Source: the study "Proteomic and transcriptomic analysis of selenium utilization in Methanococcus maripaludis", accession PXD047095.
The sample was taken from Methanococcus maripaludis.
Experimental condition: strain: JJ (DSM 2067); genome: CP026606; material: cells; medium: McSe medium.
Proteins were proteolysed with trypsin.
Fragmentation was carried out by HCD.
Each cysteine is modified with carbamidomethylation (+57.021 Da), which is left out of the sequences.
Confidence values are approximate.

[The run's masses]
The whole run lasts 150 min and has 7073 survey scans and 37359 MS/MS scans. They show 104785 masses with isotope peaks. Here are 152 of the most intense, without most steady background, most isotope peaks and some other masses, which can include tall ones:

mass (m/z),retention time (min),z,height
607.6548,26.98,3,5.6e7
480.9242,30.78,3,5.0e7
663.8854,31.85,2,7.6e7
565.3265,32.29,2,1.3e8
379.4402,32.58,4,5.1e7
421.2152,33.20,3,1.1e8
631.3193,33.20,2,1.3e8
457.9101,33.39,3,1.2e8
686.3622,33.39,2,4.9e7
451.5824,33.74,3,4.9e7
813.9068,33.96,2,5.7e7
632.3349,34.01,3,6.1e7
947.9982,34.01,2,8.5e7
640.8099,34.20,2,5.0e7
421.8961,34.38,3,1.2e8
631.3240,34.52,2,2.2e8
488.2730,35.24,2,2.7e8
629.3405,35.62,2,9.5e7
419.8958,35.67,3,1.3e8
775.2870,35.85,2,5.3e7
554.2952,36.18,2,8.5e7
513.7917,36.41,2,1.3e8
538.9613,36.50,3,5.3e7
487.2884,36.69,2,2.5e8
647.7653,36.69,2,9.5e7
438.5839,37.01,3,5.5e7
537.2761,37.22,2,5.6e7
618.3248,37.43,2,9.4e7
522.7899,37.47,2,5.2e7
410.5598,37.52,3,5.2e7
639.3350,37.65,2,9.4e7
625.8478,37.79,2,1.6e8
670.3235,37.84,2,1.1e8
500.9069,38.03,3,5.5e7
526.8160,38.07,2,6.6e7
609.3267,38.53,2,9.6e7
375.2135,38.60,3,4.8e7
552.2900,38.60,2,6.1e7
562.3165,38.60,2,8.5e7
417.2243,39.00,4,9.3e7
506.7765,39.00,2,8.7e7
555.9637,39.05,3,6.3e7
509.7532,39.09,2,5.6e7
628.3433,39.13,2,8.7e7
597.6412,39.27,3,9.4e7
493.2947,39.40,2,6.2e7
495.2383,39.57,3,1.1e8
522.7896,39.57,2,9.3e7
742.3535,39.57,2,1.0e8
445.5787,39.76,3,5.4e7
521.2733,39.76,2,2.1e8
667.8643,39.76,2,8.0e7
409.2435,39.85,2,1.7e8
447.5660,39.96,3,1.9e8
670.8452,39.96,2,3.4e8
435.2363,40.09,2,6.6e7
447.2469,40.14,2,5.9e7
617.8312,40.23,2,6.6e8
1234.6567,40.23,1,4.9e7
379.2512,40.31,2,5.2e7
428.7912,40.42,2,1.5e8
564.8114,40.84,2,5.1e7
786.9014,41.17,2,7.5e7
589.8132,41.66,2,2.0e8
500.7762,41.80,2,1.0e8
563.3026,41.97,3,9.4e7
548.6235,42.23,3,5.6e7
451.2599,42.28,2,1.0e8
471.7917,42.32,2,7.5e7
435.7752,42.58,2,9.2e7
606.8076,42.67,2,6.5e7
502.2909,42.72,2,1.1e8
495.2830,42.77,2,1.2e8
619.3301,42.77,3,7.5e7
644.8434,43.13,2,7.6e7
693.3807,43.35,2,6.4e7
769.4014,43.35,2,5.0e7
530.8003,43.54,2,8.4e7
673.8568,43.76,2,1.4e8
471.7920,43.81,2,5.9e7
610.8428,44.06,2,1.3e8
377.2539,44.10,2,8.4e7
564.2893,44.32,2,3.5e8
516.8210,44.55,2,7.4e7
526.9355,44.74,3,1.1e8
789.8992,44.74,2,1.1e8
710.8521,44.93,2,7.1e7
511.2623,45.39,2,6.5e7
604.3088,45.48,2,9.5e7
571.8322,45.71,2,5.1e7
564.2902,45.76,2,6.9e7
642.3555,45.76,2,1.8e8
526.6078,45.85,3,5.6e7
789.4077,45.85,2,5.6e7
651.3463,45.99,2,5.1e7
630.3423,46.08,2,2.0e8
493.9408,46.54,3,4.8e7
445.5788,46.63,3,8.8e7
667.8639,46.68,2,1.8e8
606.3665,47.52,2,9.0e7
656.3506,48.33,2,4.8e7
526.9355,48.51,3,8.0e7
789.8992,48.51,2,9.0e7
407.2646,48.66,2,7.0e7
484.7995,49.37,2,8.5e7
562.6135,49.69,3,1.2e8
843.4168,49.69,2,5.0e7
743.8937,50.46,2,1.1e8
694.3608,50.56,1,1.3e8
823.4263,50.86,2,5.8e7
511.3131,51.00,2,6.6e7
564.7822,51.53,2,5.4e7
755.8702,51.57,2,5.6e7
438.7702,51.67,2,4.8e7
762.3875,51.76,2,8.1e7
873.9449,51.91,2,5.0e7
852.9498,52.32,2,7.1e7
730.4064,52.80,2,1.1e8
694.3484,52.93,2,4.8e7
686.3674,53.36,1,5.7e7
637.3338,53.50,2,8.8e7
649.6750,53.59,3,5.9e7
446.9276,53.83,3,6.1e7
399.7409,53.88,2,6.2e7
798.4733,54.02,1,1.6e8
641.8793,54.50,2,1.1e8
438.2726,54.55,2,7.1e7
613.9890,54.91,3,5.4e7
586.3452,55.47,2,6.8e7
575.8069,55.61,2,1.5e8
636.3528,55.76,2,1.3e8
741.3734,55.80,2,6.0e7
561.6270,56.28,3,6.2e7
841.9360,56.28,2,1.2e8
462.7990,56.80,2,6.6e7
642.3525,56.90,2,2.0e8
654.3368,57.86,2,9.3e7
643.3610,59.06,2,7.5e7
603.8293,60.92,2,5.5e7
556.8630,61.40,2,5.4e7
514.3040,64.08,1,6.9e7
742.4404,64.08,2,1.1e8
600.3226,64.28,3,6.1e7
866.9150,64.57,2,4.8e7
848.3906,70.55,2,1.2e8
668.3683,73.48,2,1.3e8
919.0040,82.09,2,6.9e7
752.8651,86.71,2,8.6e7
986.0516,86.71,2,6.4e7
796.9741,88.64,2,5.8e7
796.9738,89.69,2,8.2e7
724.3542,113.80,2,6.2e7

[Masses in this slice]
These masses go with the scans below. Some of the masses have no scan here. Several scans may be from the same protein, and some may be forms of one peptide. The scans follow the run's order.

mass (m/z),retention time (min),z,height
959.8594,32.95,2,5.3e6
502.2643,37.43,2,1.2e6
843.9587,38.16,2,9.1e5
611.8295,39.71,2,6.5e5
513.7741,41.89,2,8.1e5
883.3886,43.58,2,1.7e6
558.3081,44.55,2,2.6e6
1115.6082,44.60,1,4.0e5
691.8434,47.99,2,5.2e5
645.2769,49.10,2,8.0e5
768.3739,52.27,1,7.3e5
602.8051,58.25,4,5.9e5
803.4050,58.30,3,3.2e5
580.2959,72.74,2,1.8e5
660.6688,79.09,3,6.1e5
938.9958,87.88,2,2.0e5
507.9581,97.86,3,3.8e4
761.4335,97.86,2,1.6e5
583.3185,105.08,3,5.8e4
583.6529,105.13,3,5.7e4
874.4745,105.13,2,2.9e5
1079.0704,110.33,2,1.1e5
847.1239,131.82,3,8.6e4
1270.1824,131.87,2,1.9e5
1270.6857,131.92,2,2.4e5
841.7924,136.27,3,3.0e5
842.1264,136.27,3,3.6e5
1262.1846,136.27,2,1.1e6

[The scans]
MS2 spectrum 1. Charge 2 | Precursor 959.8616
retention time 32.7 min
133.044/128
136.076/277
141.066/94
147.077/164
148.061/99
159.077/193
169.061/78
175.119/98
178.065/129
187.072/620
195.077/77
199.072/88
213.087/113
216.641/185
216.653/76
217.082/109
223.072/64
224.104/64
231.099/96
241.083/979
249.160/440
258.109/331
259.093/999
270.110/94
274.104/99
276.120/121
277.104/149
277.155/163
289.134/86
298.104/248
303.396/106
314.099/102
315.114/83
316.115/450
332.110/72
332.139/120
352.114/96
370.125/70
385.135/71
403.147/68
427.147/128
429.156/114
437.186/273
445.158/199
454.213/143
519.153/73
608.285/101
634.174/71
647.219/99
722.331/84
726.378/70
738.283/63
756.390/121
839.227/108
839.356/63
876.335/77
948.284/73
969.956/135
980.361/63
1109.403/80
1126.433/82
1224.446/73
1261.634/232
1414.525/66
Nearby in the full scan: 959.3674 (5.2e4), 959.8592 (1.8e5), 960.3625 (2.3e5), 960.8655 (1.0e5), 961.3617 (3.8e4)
Ion assignments: 148.061 is y1+; 277.104 is y2+; 277.155 is b2+; 437.186 is b3+; 608.285 is b4+; 722.331 is b5+; 259.093 is y2-H2O+; 445.158 is y4-H2O+; 249.160 is a2+; 274.104 is internal-SEG; 298.104 is internal-EGE-H2O; 314.099 is internal-EDS-H2O; 316.115 is internal-EGE; 332.110 is internal-EDS; 403.147 is internal-SEGE; 519.153 is internal-CNED; 133.044 is C(cam) immonium; 136.076 is Y immonium
Top candidate: YICK[Carbamyl]NCNEDSEGEEE
Match confidence: 0.40
Runners-up: something else 0.60

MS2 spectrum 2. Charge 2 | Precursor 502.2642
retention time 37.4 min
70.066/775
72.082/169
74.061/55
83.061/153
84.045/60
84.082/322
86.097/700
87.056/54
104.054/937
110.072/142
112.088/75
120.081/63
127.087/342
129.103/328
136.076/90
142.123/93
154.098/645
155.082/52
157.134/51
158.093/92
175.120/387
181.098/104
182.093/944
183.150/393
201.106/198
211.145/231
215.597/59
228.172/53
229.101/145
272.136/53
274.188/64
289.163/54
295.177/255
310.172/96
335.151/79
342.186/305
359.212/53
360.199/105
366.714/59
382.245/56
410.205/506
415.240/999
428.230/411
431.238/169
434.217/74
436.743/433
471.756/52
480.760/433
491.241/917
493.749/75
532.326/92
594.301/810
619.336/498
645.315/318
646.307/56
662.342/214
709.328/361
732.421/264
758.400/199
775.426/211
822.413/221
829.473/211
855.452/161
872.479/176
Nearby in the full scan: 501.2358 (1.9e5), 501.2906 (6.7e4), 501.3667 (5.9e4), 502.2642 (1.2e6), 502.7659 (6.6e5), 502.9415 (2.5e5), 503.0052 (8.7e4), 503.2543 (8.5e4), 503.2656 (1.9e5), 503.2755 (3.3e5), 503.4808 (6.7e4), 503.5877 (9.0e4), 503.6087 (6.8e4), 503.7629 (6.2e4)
Ion assignments: 175.120 is y1+; 335.151 is y2+; 434.217 is y3+; 491.241 is y4+; 662.342 is y5+; 775.426 is y6+; 872.479 is y7+; 436.743 is y7++; 229.101 is b2+; 342.186 is b3+; 158.093 is y1-NH3+; 645.315 is y5-NH3+; 758.400 is y6-NH3+; 855.452 is y7-NH3+; 428.230 is y7-NH3++; 201.106 is a2+; 493.749 is parent-NH3++; 183.150 is internal-PL-CO; 211.145 is internal-PL; 382.245 is internal-PLK[Carbamyl]; 70.066 is P immonium; 72.082 is V immonium; 86.097 is L/I immonium; 104.054 is M immonium; 112.088 is R-NH3 immonium
Top candidate: MPLK[Carbamyl]GVCR
Match confidence: 0.90

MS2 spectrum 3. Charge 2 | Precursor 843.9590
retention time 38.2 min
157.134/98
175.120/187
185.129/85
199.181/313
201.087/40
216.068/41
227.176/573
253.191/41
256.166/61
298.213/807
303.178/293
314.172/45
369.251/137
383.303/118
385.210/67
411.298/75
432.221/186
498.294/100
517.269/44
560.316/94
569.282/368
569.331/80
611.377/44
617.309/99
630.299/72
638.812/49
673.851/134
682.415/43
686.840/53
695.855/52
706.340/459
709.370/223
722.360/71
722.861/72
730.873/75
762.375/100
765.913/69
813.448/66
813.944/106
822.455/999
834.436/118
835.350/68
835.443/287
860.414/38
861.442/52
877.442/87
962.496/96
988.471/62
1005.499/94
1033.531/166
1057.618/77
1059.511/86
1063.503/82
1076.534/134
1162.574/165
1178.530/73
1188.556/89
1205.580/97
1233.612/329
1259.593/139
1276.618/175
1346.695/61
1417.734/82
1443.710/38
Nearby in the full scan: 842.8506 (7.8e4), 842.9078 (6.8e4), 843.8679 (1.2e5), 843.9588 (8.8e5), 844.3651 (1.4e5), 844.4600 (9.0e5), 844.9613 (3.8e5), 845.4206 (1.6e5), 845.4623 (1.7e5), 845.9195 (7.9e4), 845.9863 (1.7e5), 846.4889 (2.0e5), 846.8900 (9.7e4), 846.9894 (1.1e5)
Ion assignments: 175.120 is y1+; 432.221 is y4+; 1205.580 is y10+; 1276.618 is y11+; 638.812 is y11++; 730.873 is y13++; 227.176 is b2+; 298.213 is b3+; 411.298 is b4+; 498.294 is b9++; 1188.556 is y10-NH3+; 1259.593 is y11-NH3+; 630.299 is y11-NH3++; 686.840 is y12-NH3++; 1443.710 is y13-NH3+; 722.360 is y13-NH3++; 199.181 is a2+; 383.303 is a4+; 835.443 is parent-NH3++; 256.166 is internal-AIA; 369.251 is internal-IAIA; 722.861 is y13-NH3++ isotope
Top candidate: LIAIAPK[Succinyl]STLM[Oxidation]DAAR
Match confidence: 0.55
Runners-up: LIAIAPK[Succinyl]STIM[Oxidation]DAAR 0.05; something else 0.40
Leucine and isoleucine cannot be told apart here.

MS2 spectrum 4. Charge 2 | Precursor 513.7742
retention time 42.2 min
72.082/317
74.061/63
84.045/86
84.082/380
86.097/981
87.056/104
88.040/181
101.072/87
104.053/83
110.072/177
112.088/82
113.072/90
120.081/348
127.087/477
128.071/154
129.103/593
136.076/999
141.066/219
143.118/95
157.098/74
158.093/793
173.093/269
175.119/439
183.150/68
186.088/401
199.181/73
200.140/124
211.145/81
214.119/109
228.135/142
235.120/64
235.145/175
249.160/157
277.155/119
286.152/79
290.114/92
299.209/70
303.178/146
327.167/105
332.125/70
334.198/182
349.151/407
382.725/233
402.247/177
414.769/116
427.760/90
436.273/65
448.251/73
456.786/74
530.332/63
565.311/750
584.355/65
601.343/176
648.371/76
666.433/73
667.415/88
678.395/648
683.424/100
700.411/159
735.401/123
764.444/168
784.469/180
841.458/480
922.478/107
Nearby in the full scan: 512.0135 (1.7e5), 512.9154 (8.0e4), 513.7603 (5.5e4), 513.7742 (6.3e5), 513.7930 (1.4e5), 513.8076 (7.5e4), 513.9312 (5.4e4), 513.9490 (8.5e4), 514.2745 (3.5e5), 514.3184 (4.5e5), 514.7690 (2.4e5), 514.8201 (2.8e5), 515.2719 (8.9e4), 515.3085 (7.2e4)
Ion assignments: 175.119 is y1+; 303.178 is y3+; 402.247 is y4+; 565.311 is y5+; 678.395 is y6+; 841.458 is y7+; 186.088 is b2+; 349.151 is b3+; 286.152 is y3-NH3+; 332.125 is b3-NH3+; 87.056 is a1+; 158.093 is a2+; 129.103 is internal-VG-CO; 157.098 is internal-VG; 228.135 is internal-VGA; 249.160 is internal-YI-CO; 277.155 is internal-YI; 72.082 is V immonium; 86.097 is L/I immonium; 112.088 is R-NH3 immonium; 136.076 is Y immonium
Top candidate: NAYIYVGAR
Match confidence: 0.99

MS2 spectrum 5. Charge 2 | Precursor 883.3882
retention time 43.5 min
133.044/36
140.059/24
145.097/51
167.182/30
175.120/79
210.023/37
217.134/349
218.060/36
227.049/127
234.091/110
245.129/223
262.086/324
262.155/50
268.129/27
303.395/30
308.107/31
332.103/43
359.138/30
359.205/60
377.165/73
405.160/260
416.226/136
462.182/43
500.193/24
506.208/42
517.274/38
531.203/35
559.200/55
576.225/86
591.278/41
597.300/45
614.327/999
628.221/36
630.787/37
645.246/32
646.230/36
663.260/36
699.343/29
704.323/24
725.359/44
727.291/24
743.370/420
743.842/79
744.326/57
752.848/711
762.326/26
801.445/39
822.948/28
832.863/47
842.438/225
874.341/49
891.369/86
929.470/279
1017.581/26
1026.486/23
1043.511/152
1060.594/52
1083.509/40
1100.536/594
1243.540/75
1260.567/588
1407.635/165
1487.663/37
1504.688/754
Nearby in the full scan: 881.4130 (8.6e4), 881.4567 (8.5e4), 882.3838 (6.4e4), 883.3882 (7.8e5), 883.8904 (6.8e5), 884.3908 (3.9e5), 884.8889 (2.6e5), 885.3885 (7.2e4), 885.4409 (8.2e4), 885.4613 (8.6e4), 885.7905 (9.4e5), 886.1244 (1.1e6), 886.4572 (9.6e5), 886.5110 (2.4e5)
Ion assignments: 175.120 is y1+; 359.205 is y3+; 416.226 is y4+; 517.274 is y5+; 614.327 is y6+; 743.370 is y7+; 842.438 is y8+; 929.470 is y9+; 1043.511 is y10+; 1100.536 is y11+; 1260.567 is y12+; 630.787 is y12++; 1407.635 is y13+; 704.323 is y13++; 1504.688 is y14+; 752.848 is y14++; 832.863 is y15++; 262.086 is b2+; 359.138 is b3+; 506.208 is b4+; 597.300 is y6-NH3+; 725.359 is y7-H2O+; 1026.486 is y10-NH3+; 1083.509 is y11-NH3+; 1243.540 is y12-NH3+; 1487.663 is y14-NH3+; 743.842 is y14-H2O++; 234.091 is a2+; 217.134 is internal-PF-CO; 218.060 is internal-CG; 245.129 is internal-PF; 308.107 is internal-FC; 332.103 is internal-CGN; 405.160 is internal-CPF; 462.182 is internal-PFCG; 576.225 is internal-PFCGN; 663.260 is internal-PFCGNS; 133.044 is C(cam) immonium
Top candidate: TCPFCGNSVEPTGPSR
Match confidence: 0.99

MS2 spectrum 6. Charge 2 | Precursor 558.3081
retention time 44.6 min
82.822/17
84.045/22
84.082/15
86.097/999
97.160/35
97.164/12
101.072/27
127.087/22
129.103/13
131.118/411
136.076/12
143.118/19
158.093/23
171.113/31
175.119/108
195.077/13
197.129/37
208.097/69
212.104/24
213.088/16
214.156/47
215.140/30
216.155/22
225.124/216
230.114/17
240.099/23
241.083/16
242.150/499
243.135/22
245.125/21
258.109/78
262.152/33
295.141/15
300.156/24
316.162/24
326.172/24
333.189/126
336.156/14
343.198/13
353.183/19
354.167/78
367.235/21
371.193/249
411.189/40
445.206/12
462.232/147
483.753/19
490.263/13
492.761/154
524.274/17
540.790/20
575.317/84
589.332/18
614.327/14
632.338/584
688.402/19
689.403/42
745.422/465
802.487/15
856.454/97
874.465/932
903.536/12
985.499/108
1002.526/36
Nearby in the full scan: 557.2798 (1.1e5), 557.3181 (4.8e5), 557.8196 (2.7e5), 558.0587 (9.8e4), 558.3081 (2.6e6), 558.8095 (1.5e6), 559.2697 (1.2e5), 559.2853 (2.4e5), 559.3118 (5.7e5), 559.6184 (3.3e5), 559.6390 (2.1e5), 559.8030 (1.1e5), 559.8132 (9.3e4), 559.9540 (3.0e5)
Ion assignments: 175.119 is y1+; 262.152 is y2+; 333.189 is y3+; 462.232 is y4+; 575.317 is y5+; 632.338 is y6+; 745.422 is y7+; 874.465 is y8+; 1002.526 is y9+; 242.150 is b2+; 371.193 is b3+; 158.093 is y1-NH3+; 245.125 is y2-NH3+; 316.162 is y3-NH3+; 445.206 is y4-NH3+; 614.327 is y6-H2O+; 856.454 is y8-H2O+; 985.499 is y9-NH3+; 492.761 is y9-H2O++; 225.124 is b2-NH3+; 353.183 is b3-H2O+; 354.167 is b3-NH3+; 524.274 is b5-NH3+; 214.156 is a2+; 343.198 is a3+; 143.118 is internal-LG-CO; 171.113 is internal-LG; 215.140 is internal-EL-CO; 230.114 is internal-QE-CO; 240.099 is internal-QE-H2O; 243.135 is internal-EL; 258.109 is internal-QE; 300.156 is internal-ELG; 84.045 is E-H2O immonium; 86.097 is L/I immonium; 101.072 is Q immonium
Top candidate: LQELGLEASR
Match confidence: 0.99

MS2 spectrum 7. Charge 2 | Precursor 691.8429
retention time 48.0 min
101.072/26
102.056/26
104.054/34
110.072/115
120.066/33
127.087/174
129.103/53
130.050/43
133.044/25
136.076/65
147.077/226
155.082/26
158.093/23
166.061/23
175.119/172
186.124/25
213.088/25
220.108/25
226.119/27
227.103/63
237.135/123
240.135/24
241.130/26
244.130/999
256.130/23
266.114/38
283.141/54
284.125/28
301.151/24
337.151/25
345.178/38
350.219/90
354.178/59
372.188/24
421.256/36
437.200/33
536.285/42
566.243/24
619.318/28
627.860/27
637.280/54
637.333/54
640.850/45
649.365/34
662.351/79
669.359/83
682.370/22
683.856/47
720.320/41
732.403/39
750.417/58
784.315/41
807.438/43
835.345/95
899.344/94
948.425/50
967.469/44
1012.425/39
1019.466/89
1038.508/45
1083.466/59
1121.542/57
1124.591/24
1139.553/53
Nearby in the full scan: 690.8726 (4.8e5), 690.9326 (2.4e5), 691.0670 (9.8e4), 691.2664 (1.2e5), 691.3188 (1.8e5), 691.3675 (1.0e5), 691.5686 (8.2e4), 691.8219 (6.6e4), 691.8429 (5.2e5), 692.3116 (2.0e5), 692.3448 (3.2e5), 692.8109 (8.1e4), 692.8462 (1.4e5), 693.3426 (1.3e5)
Ion assignments: 147.077 is y1+; 244.130 is y2+; 345.178 is y3+; 237.135 is b2+; 350.219 is b3+; 421.256 is b4+; 536.285 is b5+; 637.333 is b6+; 750.417 is b7+; 807.438 is b8+; 967.469 is b9+; 1038.508 is b10+; 1139.553 is b11+; 130.050 is y1-NH3+; 226.119 is y2-H2O+; 227.103 is y2-NH3+; 619.318 is b6-H2O+; 732.403 is b7-H2O+; 1121.542 is b11-H2O+; 101.072 is Q immonium; 110.072 is H immonium; 133.044 is C(cam) immonium
Top candidate: VHIADTLGCATPQ
Match confidence: 0.99

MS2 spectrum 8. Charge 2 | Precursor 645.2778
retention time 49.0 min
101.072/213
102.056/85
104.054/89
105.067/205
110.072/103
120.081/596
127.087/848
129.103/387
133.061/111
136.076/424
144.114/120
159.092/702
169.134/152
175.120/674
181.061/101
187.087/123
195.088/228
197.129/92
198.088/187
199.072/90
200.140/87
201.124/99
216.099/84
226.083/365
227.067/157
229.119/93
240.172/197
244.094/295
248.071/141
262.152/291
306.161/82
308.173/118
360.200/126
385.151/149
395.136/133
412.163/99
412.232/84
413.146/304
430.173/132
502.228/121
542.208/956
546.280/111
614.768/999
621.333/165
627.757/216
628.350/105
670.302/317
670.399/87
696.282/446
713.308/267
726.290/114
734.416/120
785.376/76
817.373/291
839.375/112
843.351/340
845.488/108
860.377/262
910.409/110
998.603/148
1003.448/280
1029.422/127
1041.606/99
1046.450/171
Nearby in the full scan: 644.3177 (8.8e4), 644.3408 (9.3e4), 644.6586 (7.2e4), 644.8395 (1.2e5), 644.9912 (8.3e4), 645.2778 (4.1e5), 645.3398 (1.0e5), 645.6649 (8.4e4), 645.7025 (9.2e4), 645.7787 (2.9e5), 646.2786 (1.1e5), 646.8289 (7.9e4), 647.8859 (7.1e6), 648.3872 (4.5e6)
Ion assignments: 175.120 is y1+; 726.290 is y5+; 839.375 is y6+; 910.409 is y7+; 102.056 is E immonium; 120.081 is F immonium; 136.076 is Y immonium
Top candidate: YSEAIECFDR
Match confidence: 0.90

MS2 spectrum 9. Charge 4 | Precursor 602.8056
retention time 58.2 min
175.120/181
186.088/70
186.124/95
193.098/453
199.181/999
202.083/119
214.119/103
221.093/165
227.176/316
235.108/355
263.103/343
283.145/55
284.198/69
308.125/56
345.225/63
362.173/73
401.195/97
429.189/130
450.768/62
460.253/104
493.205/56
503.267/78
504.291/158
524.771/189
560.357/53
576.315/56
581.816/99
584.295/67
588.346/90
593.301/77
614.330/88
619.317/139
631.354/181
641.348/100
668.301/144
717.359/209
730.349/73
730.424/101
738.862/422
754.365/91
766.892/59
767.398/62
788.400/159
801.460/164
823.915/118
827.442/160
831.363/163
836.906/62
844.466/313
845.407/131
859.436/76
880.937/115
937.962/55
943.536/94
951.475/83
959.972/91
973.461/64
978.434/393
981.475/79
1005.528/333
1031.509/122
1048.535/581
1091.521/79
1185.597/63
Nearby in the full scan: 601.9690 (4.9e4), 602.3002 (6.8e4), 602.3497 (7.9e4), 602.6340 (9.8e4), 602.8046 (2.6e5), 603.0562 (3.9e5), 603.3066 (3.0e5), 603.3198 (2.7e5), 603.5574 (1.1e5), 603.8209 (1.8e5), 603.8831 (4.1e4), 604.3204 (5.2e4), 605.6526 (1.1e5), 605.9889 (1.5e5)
Ion assignments: 175.120 is y1+; 504.291 is y4+; 641.348 is y5+; 951.475 is y7+; 1048.535 is y8+; 524.771 is y8++; 1185.597 is y9+; 593.301 is y9++; 738.862 is y12++; 788.400 is y13++; 880.937 is y15++; 937.962 is y16++; 981.475 is y17++; 1091.521 is y19++; 227.176 is b2+; 284.198 is b3+; 1031.509 is y8-NH3+; 584.295 is y9-H2O++; 730.349 is y12-NH3++; 836.906 is y14-NH3++; 199.181 is a2+; 186.088 is internal-NA; 186.124 is internal-NV-CO; 193.098 is internal-GY-CO; 202.083 is internal-SN; 214.119 is internal-NV; 221.093 is internal-GY; 235.108 is internal-YA; 308.125 is internal-GYS; 429.189 is internal-GYAH
Top candidate: IIGYSNANVGYAHPYFHASK[Carbamyl]R
Match confidence: 0.85
Runners-up: something else 0.15

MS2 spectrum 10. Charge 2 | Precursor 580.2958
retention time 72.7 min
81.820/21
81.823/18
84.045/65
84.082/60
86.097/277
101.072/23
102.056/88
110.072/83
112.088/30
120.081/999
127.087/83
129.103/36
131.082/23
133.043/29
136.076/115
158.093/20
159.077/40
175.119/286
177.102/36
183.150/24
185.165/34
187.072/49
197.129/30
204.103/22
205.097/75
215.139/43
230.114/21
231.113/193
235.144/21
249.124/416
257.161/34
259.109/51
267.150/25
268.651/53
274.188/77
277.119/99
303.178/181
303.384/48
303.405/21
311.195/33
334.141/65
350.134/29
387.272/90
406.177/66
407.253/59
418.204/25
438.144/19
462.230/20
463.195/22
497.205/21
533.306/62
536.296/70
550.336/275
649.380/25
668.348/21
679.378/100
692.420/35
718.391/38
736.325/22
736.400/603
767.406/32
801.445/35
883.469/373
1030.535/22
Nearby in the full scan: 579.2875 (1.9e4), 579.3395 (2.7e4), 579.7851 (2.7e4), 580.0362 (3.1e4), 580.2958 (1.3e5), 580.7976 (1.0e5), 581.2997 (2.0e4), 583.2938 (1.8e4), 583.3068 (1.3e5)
Ion assignments: 175.119 is y1+; 274.188 is y2+; 387.272 is y3+; 550.336 is y4+; 679.378 is y5+; 736.400 is y6+; 883.469 is y7+; 1030.535 is y8+; 277.119 is b2+; 158.093 is y1-NH3+; 257.161 is y2-NH3+; 533.306 is y4-NH3+; 718.391 is y6-H2O+; 259.109 is b2-H2O+; 406.177 is b3-H2O+; 463.195 is b4-H2O+; 102.056 is a1+; 249.124 is a2+; 159.077 is internal-GE-CO; 177.102 is internal-FG-CO; 187.072 is internal-GE; 205.097 is internal-FG; 334.141 is internal-FGE; 350.134 is internal-GEY; 497.205 is internal-FGEY; 84.045 is E-H2O immonium; 86.097 is L/I immonium; 112.088 is R-NH3 immonium; 120.081 is F immonium; 136.076 is Y immonium
Top candidate: EFFGEYIVR
Match confidence: 0.99

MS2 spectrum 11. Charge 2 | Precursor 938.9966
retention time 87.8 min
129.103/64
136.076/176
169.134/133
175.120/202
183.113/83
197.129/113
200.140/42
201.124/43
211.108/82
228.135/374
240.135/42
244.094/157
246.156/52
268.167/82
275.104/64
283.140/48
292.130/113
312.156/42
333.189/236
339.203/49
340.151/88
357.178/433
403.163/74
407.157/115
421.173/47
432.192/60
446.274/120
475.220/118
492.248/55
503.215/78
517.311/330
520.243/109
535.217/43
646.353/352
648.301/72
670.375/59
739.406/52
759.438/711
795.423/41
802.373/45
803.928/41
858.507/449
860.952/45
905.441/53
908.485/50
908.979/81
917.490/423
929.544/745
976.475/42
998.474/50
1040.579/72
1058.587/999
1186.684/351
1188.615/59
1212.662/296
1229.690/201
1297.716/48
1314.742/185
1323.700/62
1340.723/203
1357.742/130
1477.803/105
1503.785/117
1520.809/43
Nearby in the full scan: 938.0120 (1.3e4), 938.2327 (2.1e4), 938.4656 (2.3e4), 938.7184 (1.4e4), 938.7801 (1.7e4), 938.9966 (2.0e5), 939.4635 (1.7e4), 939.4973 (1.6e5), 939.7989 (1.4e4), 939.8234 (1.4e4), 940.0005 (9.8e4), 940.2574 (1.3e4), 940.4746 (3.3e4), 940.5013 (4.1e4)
Ion assignments: 175.120 is y1+; 246.156 is y2+; 333.189 is y3+; 446.274 is y4+; 517.311 is y5+; 646.353 is y6+; 759.438 is y7+; 858.507 is y8+; 929.544 is y9+; 1058.587 is y10+; 1229.690 is y11+; 1357.742 is y12+; 1520.809 is y13+; 228.135 is b2+; 357.178 is b3+; 520.243 is b4+; 648.301 is b5+; 1040.579 is y10-H2O+; 1212.662 is y11-NH3+; 1340.723 is y12-NH3+; 670.375 is y12-H2O++; 1503.785 is y13-NH3+; 211.108 is b2-NH3+; 340.151 is b3-NH3+; 503.215 is b4-NH3+; 802.373 is b6-NH3+; 200.140 is a2+; 492.248 is a4+; 183.113 is internal-LS-H2O; 201.124 is internal-LS; 244.094 is internal-NE; 292.130 is internal-YQ; 403.163 is internal-EYQ-H2O; 407.157 is internal-NEY; 421.173 is internal-EYQ; 535.217 is internal-NEYQ; 136.076 is Y immonium
Top candidate: LNEYQK[Carbamyl]EAVLEALSAR
Match confidence: 0.90

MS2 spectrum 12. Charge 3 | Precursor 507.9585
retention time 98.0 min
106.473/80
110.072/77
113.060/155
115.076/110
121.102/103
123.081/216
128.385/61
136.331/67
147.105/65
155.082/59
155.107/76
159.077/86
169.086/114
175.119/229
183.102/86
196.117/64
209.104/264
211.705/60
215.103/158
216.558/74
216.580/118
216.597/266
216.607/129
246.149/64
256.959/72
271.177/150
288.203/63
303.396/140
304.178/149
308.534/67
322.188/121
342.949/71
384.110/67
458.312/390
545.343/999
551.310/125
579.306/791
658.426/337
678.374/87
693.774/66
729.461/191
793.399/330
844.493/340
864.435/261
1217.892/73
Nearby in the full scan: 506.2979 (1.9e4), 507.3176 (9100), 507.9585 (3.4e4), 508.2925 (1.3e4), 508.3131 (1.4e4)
Ion assignments: 175.119 is y1+; 288.203 is y2+; 458.312 is y4+; 545.343 is y5+; 658.426 is y6+; 729.461 is y7+; 844.493 is y8+; 209.104 is b2+; 322.188 is b3+; 579.306 is b5+; 678.374 is b6+; 793.399 is b7+; 864.435 is b8+; 271.177 is y2-NH3+; 304.178 is b3-H2O+; 551.310 is a5+; 215.103 is internal-VD; 110.072 is H immonium
Top candidate: HALWAVDALSGIIR
Match confidence: 0.99

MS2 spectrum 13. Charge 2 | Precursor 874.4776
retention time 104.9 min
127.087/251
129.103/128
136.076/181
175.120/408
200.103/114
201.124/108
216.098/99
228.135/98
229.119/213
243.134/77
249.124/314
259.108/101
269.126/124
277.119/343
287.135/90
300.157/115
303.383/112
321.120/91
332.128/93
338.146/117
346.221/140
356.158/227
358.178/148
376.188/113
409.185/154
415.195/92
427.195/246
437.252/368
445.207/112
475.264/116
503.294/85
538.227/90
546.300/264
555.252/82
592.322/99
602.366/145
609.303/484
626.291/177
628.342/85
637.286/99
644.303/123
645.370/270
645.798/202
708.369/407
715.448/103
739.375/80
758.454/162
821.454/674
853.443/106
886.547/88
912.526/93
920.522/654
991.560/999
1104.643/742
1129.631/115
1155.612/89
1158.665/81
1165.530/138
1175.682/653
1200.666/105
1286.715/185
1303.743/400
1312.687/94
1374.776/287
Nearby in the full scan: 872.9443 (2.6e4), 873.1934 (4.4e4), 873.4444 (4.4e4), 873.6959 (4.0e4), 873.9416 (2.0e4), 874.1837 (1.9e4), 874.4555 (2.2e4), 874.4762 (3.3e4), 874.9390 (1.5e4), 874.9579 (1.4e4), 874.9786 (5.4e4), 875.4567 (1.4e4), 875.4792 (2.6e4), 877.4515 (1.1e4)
Ion assignments: 175.120 is y1+; 437.252 is y3+; 609.303 is y5+; 708.369 is y6+; 821.454 is y7+; 920.522 is y8+; 991.560 is y9+; 1104.643 is y10+; 1175.682 is y11+; 1303.743 is y12+; 1374.776 is y13+; 216.098 is b3+; 445.207 is b6+; 644.303 is b8+; 1158.665 is y11-NH3+; 1286.715 is y12-NH3+; 356.158 is b5-H2O+; 427.195 is b6-H2O+; 555.252 is b7-H2O+; 626.291 is b8-H2O+; 739.375 is b9-H2O+; 200.103 is internal-AQ; 287.135 is internal-AGGT; 136.076 is Y immonium
Top candidate: SAGGTAQALAVLVGDYVR
Match confidence: 0.99

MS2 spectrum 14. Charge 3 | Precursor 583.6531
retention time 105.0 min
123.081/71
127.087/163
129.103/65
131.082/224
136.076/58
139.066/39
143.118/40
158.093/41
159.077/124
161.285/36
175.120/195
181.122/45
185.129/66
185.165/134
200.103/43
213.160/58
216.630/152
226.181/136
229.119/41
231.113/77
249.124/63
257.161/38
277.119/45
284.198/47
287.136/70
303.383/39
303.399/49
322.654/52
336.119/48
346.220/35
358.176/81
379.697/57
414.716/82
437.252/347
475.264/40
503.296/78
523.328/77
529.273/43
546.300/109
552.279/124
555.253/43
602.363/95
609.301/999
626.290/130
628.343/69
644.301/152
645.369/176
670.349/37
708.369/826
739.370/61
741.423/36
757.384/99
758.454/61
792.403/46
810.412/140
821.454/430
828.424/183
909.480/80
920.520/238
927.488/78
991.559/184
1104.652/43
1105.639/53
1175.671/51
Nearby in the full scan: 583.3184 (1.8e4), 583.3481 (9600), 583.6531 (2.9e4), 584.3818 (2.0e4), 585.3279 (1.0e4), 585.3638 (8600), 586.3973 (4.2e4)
Ion assignments: 175.120 is y1+; 437.252 is y3+; 552.279 is y4+; 609.301 is y5+; 708.369 is y6+; 821.454 is y7+; 920.520 is y8+; 991.559 is y9+; 1104.652 is y10+; 1175.671 is y11+; 159.077 is b2+; 644.301 is b8+; 757.384 is b9+; 828.424 is b10+; 927.488 is b11+; 158.093 is y1-NH3+; 257.161 is y2-NH3+; 555.253 is b7-H2O+; 626.290 is b8-H2O+; 739.370 is b9-H2O+; 810.412 is b10-H2O+; 909.480 is b11-H2O+; 131.082 is a2+; 185.129 is internal-AL; 185.165 is internal-VL-CO; 200.103 is internal-AQ; 213.160 is internal-VL; 284.198 is internal-LAV; 287.136 is internal-AGGT; 336.119 is internal-GDY; 358.176 is internal-GTAQ; 136.076 is Y immonium
Top candidate: SAGGTAQALAVLVGDYVR via the M+1 peak
Match confidence: 0.99

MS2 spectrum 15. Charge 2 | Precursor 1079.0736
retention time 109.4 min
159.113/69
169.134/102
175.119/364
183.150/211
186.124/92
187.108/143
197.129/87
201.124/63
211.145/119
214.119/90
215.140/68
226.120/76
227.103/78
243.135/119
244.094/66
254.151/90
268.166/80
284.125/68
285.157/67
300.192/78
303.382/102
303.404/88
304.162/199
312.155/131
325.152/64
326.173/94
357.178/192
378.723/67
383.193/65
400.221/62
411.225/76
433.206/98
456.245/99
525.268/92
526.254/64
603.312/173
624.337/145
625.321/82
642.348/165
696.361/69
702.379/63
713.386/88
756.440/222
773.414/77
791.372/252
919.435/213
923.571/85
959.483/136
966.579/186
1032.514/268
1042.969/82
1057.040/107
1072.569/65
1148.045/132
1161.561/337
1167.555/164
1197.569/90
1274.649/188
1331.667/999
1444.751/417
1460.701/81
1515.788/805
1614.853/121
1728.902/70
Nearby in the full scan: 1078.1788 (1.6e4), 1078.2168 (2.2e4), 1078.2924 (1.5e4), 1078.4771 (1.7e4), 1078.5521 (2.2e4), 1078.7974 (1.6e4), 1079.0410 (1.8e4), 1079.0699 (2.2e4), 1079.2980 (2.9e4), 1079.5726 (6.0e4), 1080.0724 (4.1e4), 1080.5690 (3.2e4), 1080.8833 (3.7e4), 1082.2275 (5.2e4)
Ion assignments: 175.119 is y1+; 304.162 is y2+; 433.206 is y3+; 603.312 is y5+; 791.372 is y7+; 919.435 is y8+; 1032.514 is y9+; 1161.561 is y10+; 1274.649 is y11+; 1331.667 is y12+; 1444.751 is y13+; 1515.788 is y14+; 1614.853 is y15+; 1728.902 is y16+; 187.108 is b2+; 300.192 is b3+; 642.348 is b6+; 713.386 is b7+; 411.225 is b4-H2O+; 525.268 is b5-H2O+; 526.254 is b5-NH3+; 624.337 is b6-H2O+; 625.321 is b6-NH3+; 696.361 is b7-NH3+; 159.113 is a2+; 186.124 is internal-NV-CO; 214.119 is internal-NV; 215.140 is internal-LE-CO; 243.135 is internal-LE; 244.094 is internal-EN; 285.157 is internal-NVA; 357.178 is internal-LEN; 456.245 is internal-VLEN
Top candidate: SVLENVALGLEIQGMGLEER
Match confidence: 0.99

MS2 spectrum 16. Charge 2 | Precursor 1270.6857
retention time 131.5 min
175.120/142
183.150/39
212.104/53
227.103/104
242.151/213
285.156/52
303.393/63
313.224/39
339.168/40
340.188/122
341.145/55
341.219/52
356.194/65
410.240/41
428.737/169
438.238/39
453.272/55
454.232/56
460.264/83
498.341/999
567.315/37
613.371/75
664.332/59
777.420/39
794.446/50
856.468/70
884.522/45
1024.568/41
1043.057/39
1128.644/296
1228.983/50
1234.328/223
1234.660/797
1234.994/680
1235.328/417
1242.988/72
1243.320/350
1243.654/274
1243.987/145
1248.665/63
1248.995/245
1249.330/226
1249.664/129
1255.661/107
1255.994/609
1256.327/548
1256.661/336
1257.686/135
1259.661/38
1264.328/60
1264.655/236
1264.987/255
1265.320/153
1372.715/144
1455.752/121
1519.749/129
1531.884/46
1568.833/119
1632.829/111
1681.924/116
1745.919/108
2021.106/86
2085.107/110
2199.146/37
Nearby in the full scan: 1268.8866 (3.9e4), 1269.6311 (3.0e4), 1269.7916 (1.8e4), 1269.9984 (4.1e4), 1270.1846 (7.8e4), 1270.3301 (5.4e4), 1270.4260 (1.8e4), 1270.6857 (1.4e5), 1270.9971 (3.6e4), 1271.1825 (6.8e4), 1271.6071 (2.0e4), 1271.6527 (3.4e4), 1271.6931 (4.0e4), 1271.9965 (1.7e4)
Ion assignments: 175.120 is y1+; 498.341 is y4+; 613.371 is y5+; 884.522 is y8+; 1128.644 is y10+; 1257.686 is y11+; 1372.715 is y12+; 1519.749 is y13+; 1632.829 is y14+; 1745.919 is y15+; 2085.107 is y18+; 1043.057 is y18++; 2199.146 is y19+; 242.151 is b3+; 341.219 is b4+; 794.446 is b8+; 1455.752 is y13-CH4SO+; 1568.833 is y14-CH4SO+; 1681.924 is y15-CH4SO+; 2021.106 is y18-CH4SO+; 438.238 is b5-NH3+; 664.332 is b7-NH3+; 777.420 is b8-NH3+; 1264.655 is b12-H2O+; 313.224 is a4+; 285.156 is internal-AVN; 340.188 is internal-PEI; 341.145 is internal-NPE; 453.272 is internal-PEIL; 454.232 is internal-NPEI
Top candidate: GLAVNPEILLM[Oxidation]DEPFSALDPLIR via the M+1 peak
Match confidence: 0.99

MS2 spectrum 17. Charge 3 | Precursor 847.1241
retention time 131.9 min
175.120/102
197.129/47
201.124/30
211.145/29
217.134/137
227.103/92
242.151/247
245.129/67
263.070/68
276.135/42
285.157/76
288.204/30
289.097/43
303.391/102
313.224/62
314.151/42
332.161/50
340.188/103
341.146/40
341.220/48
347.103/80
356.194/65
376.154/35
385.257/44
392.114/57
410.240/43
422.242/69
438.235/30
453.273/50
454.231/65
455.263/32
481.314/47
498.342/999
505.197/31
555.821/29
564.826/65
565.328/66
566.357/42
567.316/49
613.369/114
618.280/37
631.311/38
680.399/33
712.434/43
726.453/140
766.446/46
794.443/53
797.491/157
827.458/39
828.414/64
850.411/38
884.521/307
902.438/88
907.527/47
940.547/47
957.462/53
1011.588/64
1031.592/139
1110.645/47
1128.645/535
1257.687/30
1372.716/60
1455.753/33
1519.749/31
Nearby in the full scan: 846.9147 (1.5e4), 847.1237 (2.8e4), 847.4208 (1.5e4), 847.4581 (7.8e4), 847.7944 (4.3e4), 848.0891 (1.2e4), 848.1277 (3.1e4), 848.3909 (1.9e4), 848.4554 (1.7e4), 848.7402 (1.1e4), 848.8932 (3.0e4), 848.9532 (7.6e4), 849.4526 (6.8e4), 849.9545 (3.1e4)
Ion assignments: 175.120 is y1+; 288.204 is y2+; 498.342 is y4+; 613.369 is y5+; 726.453 is y6+; 797.491 is y7+; 884.521 is y8+; 1031.592 is y9+; 1128.645 is y10+; 564.826 is y10++; 1257.687 is y11+; 1372.716 is y12+; 1519.749 is y13+; 242.151 is b3+; 341.220 is b4+; 455.263 is b5+; 794.443 is b8+; 907.527 is b9+; 481.314 is y4-NH3+; 555.821 is y10-H2O++; 1455.753 is y13-CH4SO+; 438.235 is b5-NH3+; 313.224 is a4+; 766.446 is a8+; 211.145 is internal-PL; 217.134 is internal-PF-CO; 227.103 is internal-PE; 245.129 is internal-PF; 263.070 is internal-M[Oxidation]D; 285.157 is internal-AVN; 314.151 is internal-PFS-H2O; 332.161 is internal-PFS; 340.188 is internal-PEI; 341.146 is internal-NPE; 376.154 is internal-LM[Oxidation]D; 392.114 is internal-M[Oxidation]DE; 453.273 is internal-PEIL; 454.231 is internal-NPEI; 505.197 is internal-LM[Oxidation]DE; 566.357 is internal-PEILL; 631.311 is internal-PFSALD; 565.328 is y10++ isotope
Top candidate: GLAVNPEILLM[Oxidation]DEPFSALDPLIR
Match confidence: 0.99

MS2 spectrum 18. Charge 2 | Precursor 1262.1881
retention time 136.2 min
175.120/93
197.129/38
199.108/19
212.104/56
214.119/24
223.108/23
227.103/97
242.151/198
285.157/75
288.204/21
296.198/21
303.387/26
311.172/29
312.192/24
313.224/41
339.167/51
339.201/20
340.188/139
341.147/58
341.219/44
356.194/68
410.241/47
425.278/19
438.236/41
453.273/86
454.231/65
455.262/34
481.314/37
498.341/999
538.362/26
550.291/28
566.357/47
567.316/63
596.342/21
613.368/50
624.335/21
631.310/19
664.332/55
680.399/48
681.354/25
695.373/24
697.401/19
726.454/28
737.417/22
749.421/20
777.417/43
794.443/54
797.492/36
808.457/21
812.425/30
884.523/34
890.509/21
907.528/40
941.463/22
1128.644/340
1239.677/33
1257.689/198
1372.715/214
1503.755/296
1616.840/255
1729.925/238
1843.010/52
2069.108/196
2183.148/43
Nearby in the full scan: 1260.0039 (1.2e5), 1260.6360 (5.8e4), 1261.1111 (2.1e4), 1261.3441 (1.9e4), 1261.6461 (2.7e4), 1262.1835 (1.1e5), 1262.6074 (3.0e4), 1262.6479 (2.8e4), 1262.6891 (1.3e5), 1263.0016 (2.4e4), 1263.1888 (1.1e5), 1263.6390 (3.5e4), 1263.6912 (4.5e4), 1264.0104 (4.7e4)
Relative to scan 17, the neutral mass is about 15.99 Da lighter. The peaks in common include that scan's y4+, y5+, y6+, y7+, y8+, y10+, y11+ and y12+. Moved by the same mass: that scan's y13+ to 1503.755.
Ion assignments: 175.120 is y1+; 288.204 is y2+; 498.341 is y4+; 613.368 is y5+; 726.454 is y6+; 797.492 is y7+; 884.523 is y8+; 1128.644 is y10+; 1257.689 is y11+; 1372.715 is y12+; 1503.755 is y13+; 1616.840 is y14+; 1729.925 is y15+; 1843.010 is y16+; 2069.108 is y18+; 2183.148 is y19+; 242.151 is b3+; 341.219 is b4+; 455.262 is b5+; 681.354 is b7+; 794.443 is b8+; 907.528 is b9+; 481.314 is y4-NH3+; 596.342 is y5-NH3+; 1239.677 is y11-H2O+; 438.236 is b5-NH3+; 664.332 is b7-NH3+; 777.417 is b8-NH3+; 890.509 is b9-NH3+; 313.224 is a4+; 199.108 is internal-PE-CO; 212.104 is internal-NP; 214.119 is internal-VN; 227.103 is internal-PE; 285.157 is internal-AVN; 311.172 is internal-VNP; 340.188 is internal-PEI; 341.147 is internal-NPE; 453.273 is internal-PEIL; 454.231 is internal-NPEI; 566.357 is internal-PEILL; 631.310 is internal-PFSALD; 697.401 is internal-PEILLM
Top candidate: GLAVNPEILLMDEPFSALDPLIR
Match confidence: 0.99

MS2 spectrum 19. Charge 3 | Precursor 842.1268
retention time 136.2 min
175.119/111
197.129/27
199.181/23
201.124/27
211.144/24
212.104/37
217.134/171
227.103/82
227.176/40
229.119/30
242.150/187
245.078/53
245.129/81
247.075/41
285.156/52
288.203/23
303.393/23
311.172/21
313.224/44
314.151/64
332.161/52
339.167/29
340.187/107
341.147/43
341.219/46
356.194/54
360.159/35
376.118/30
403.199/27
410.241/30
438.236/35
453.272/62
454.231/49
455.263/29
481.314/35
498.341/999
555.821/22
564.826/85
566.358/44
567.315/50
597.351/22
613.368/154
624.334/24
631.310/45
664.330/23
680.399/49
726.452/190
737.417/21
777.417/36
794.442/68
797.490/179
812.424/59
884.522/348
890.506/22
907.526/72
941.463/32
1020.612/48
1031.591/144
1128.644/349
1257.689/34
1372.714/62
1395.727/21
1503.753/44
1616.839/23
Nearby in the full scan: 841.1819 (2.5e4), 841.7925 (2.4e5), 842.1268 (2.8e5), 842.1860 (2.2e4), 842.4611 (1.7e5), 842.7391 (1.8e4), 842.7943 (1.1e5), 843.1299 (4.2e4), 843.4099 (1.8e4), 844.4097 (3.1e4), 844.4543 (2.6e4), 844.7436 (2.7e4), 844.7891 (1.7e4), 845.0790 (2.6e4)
Ion assignments: 175.119 is y1+; 288.203 is y2+; 498.341 is y4+; 613.368 is y5+; 726.452 is y6+; 797.490 is y7+; 884.522 is y8+; 1031.591 is y9+; 1128.644 is y10+; 564.826 is y10++; 1257.689 is y11+; 1372.714 is y12+; 1503.753 is y13+; 1616.839 is y14+; 242.150 is b3+; 341.219 is b4+; 455.263 is b5+; 794.442 is b8+; 907.526 is b9+; 1020.612 is b10+; 1395.727 is b13+; 481.314 is y4-NH3+; 555.821 is y10-H2O++; 438.236 is b5-NH3+; 664.330 is b7-NH3+; 777.417 is b8-NH3+; 890.506 is b9-NH3+; 313.224 is a4+; 199.181 is internal-IL-CO; 201.124 is internal-LD-CO; 211.144 is internal-PL; 212.104 is internal-NP; 217.134 is internal-PF-CO; 227.103 is internal-PE; 227.176 is internal-IL; 229.119 is internal-LD; 245.078 is internal-DE; 245.129 is internal-PF; 247.075 is internal-MD; 285.156 is internal-AVN; 311.172 is internal-VNP; 314.151 is internal-PFS-H2O; 332.161 is internal-PFS; 340.187 is internal-PEI; 341.147 is internal-NPE; 360.159 is internal-LMD; 376.118 is internal-MDE; 403.199 is internal-PFSA; 453.272 is internal-PEIL; 454.231 is internal-NPEI; 566.358 is internal-PEILL; 631.310 is internal-PFSALD
Top candidate: GLAVNPEILLMDEPFSALDPLIR via the M+1 peak
Match confidence: 0.99

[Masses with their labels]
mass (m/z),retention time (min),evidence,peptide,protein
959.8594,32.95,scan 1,YICK[Carbamyl]NCNEDSEGEEE (only a guess),"CBS domain-containing protein (A0A7J9RZW4), if the peptide is right"
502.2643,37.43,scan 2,MPLK[Carbamyl]GVCR,polC
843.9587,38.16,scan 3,LIAIAPK[Succinyl]STLM[Oxidation]DAAR (uncertain),"CBS domain-containing protein (A0A7J9RZW4), if the peptide is right"
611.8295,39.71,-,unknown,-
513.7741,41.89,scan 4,NAYIYVGAR,polC
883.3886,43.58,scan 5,TCPFCGNSVEPTGPSR,polC
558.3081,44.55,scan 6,LQELGLEASR,Methanogen homocitrate synthase (A0A7J9PP21)
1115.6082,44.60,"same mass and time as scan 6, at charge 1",LQELGLEASR,Methanogen homocitrate synthase (A0A7J9PP21)
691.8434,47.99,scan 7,VHIADTLGCATPQ,Methanogen homocitrate synthase (A0A7J9PP21)
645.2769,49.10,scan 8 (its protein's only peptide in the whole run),YSEAIECFDR,yrrB (rests on one peptide)
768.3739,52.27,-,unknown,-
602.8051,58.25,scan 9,IIGYSNANVGYAHPYFHASK[Carbamyl]R,polC
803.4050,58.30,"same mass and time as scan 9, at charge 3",IIGYSNANVGYAHPYFHASK[Carbamyl]R,polC
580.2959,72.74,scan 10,EFFGEYIVR,recD2
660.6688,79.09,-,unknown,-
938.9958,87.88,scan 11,LNEYQK[Carbamyl]EAVLEALSAR,recD2
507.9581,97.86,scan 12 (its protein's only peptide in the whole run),HALWAVDALSGIIR,Putative hydrolase (HD superfamily) (A0A8T4GZS3) (rests on one peptide)
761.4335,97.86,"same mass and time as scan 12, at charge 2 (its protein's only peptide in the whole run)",HALWAVDALSGIIR,Putative hydrolase (HD superfamily) (A0A8T4GZS3) (rests on one peptide)
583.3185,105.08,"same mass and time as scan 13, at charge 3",SAGGTAQALAVLVGDYVR,polC
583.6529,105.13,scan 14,SAGGTAQALAVLVGDYVR via the M+1 peak,polC
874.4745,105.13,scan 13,SAGGTAQALAVLVGDYVR,polC
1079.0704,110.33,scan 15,SVLENVALGLEIQGMGLEER,Glycine betaine/proline transport system ATP-binding protein (A0A8T4CL50)
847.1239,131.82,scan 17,GLAVNPEILLM[Oxidation]DEPFSALDPLIR,Glycine betaine/proline transport system ATP-binding protein (A0A8T4CL50)
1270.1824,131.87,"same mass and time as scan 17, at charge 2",GLAVNPEILLM[Oxidation]DEPFSALDPLIR,Glycine betaine/proline transport system ATP-binding protein (A0A8T4CL50)
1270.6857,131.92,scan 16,GLAVNPEILLM[Oxidation]DEPFSALDPLIR via the M+1 peak,Glycine betaine/proline transport system ATP-binding protein (A0A8T4CL50)
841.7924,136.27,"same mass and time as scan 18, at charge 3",GLAVNPEILLMDEPFSALDPLIR,Glycine betaine/proline transport system ATP-binding protein (A0A8T4CL50)
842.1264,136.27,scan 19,GLAVNPEILLMDEPFSALDPLIR via the M+1 peak,Glycine betaine/proline transport system ATP-binding protein (A0A8T4CL50)
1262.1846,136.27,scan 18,GLAVNPEILLMDEPFSALDPLIR,Glycine betaine/proline transport system ATP-binding protein (A0A8T4CL50)

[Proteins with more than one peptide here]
- Scans 2, 4, 5, 9, 13 and 14: 5 peptides of DNA polymerase II large subunit (polC, Q6M191). These scans cover residues 149-166, 605-613, 674-689, 859-879 and 1059-1066 of its 1131 residues.
- Scans 6 and 7: 2 peptides of Methanogen homocitrate synthase (HNP94_001879, A0A7J9PP21). These scans cover residues 177-189 and 345-354 of its 388 residues.
- Scans 10 and 11: 2 peptides of ATP-dependent RecD-like DNA helicase (recD2, A0A2L1CCM0). These scans cover residues 55-63 and 173-188 of its 634 residues.
- Scans 15, 16, 17, 18 and 19: 2 peptides of Glycine betaine/proline transport system ATP-binding protein (HNP85_000567, A0A8T4CL50). These scans cover residues 124-143 and 180-202 of its 389 residues.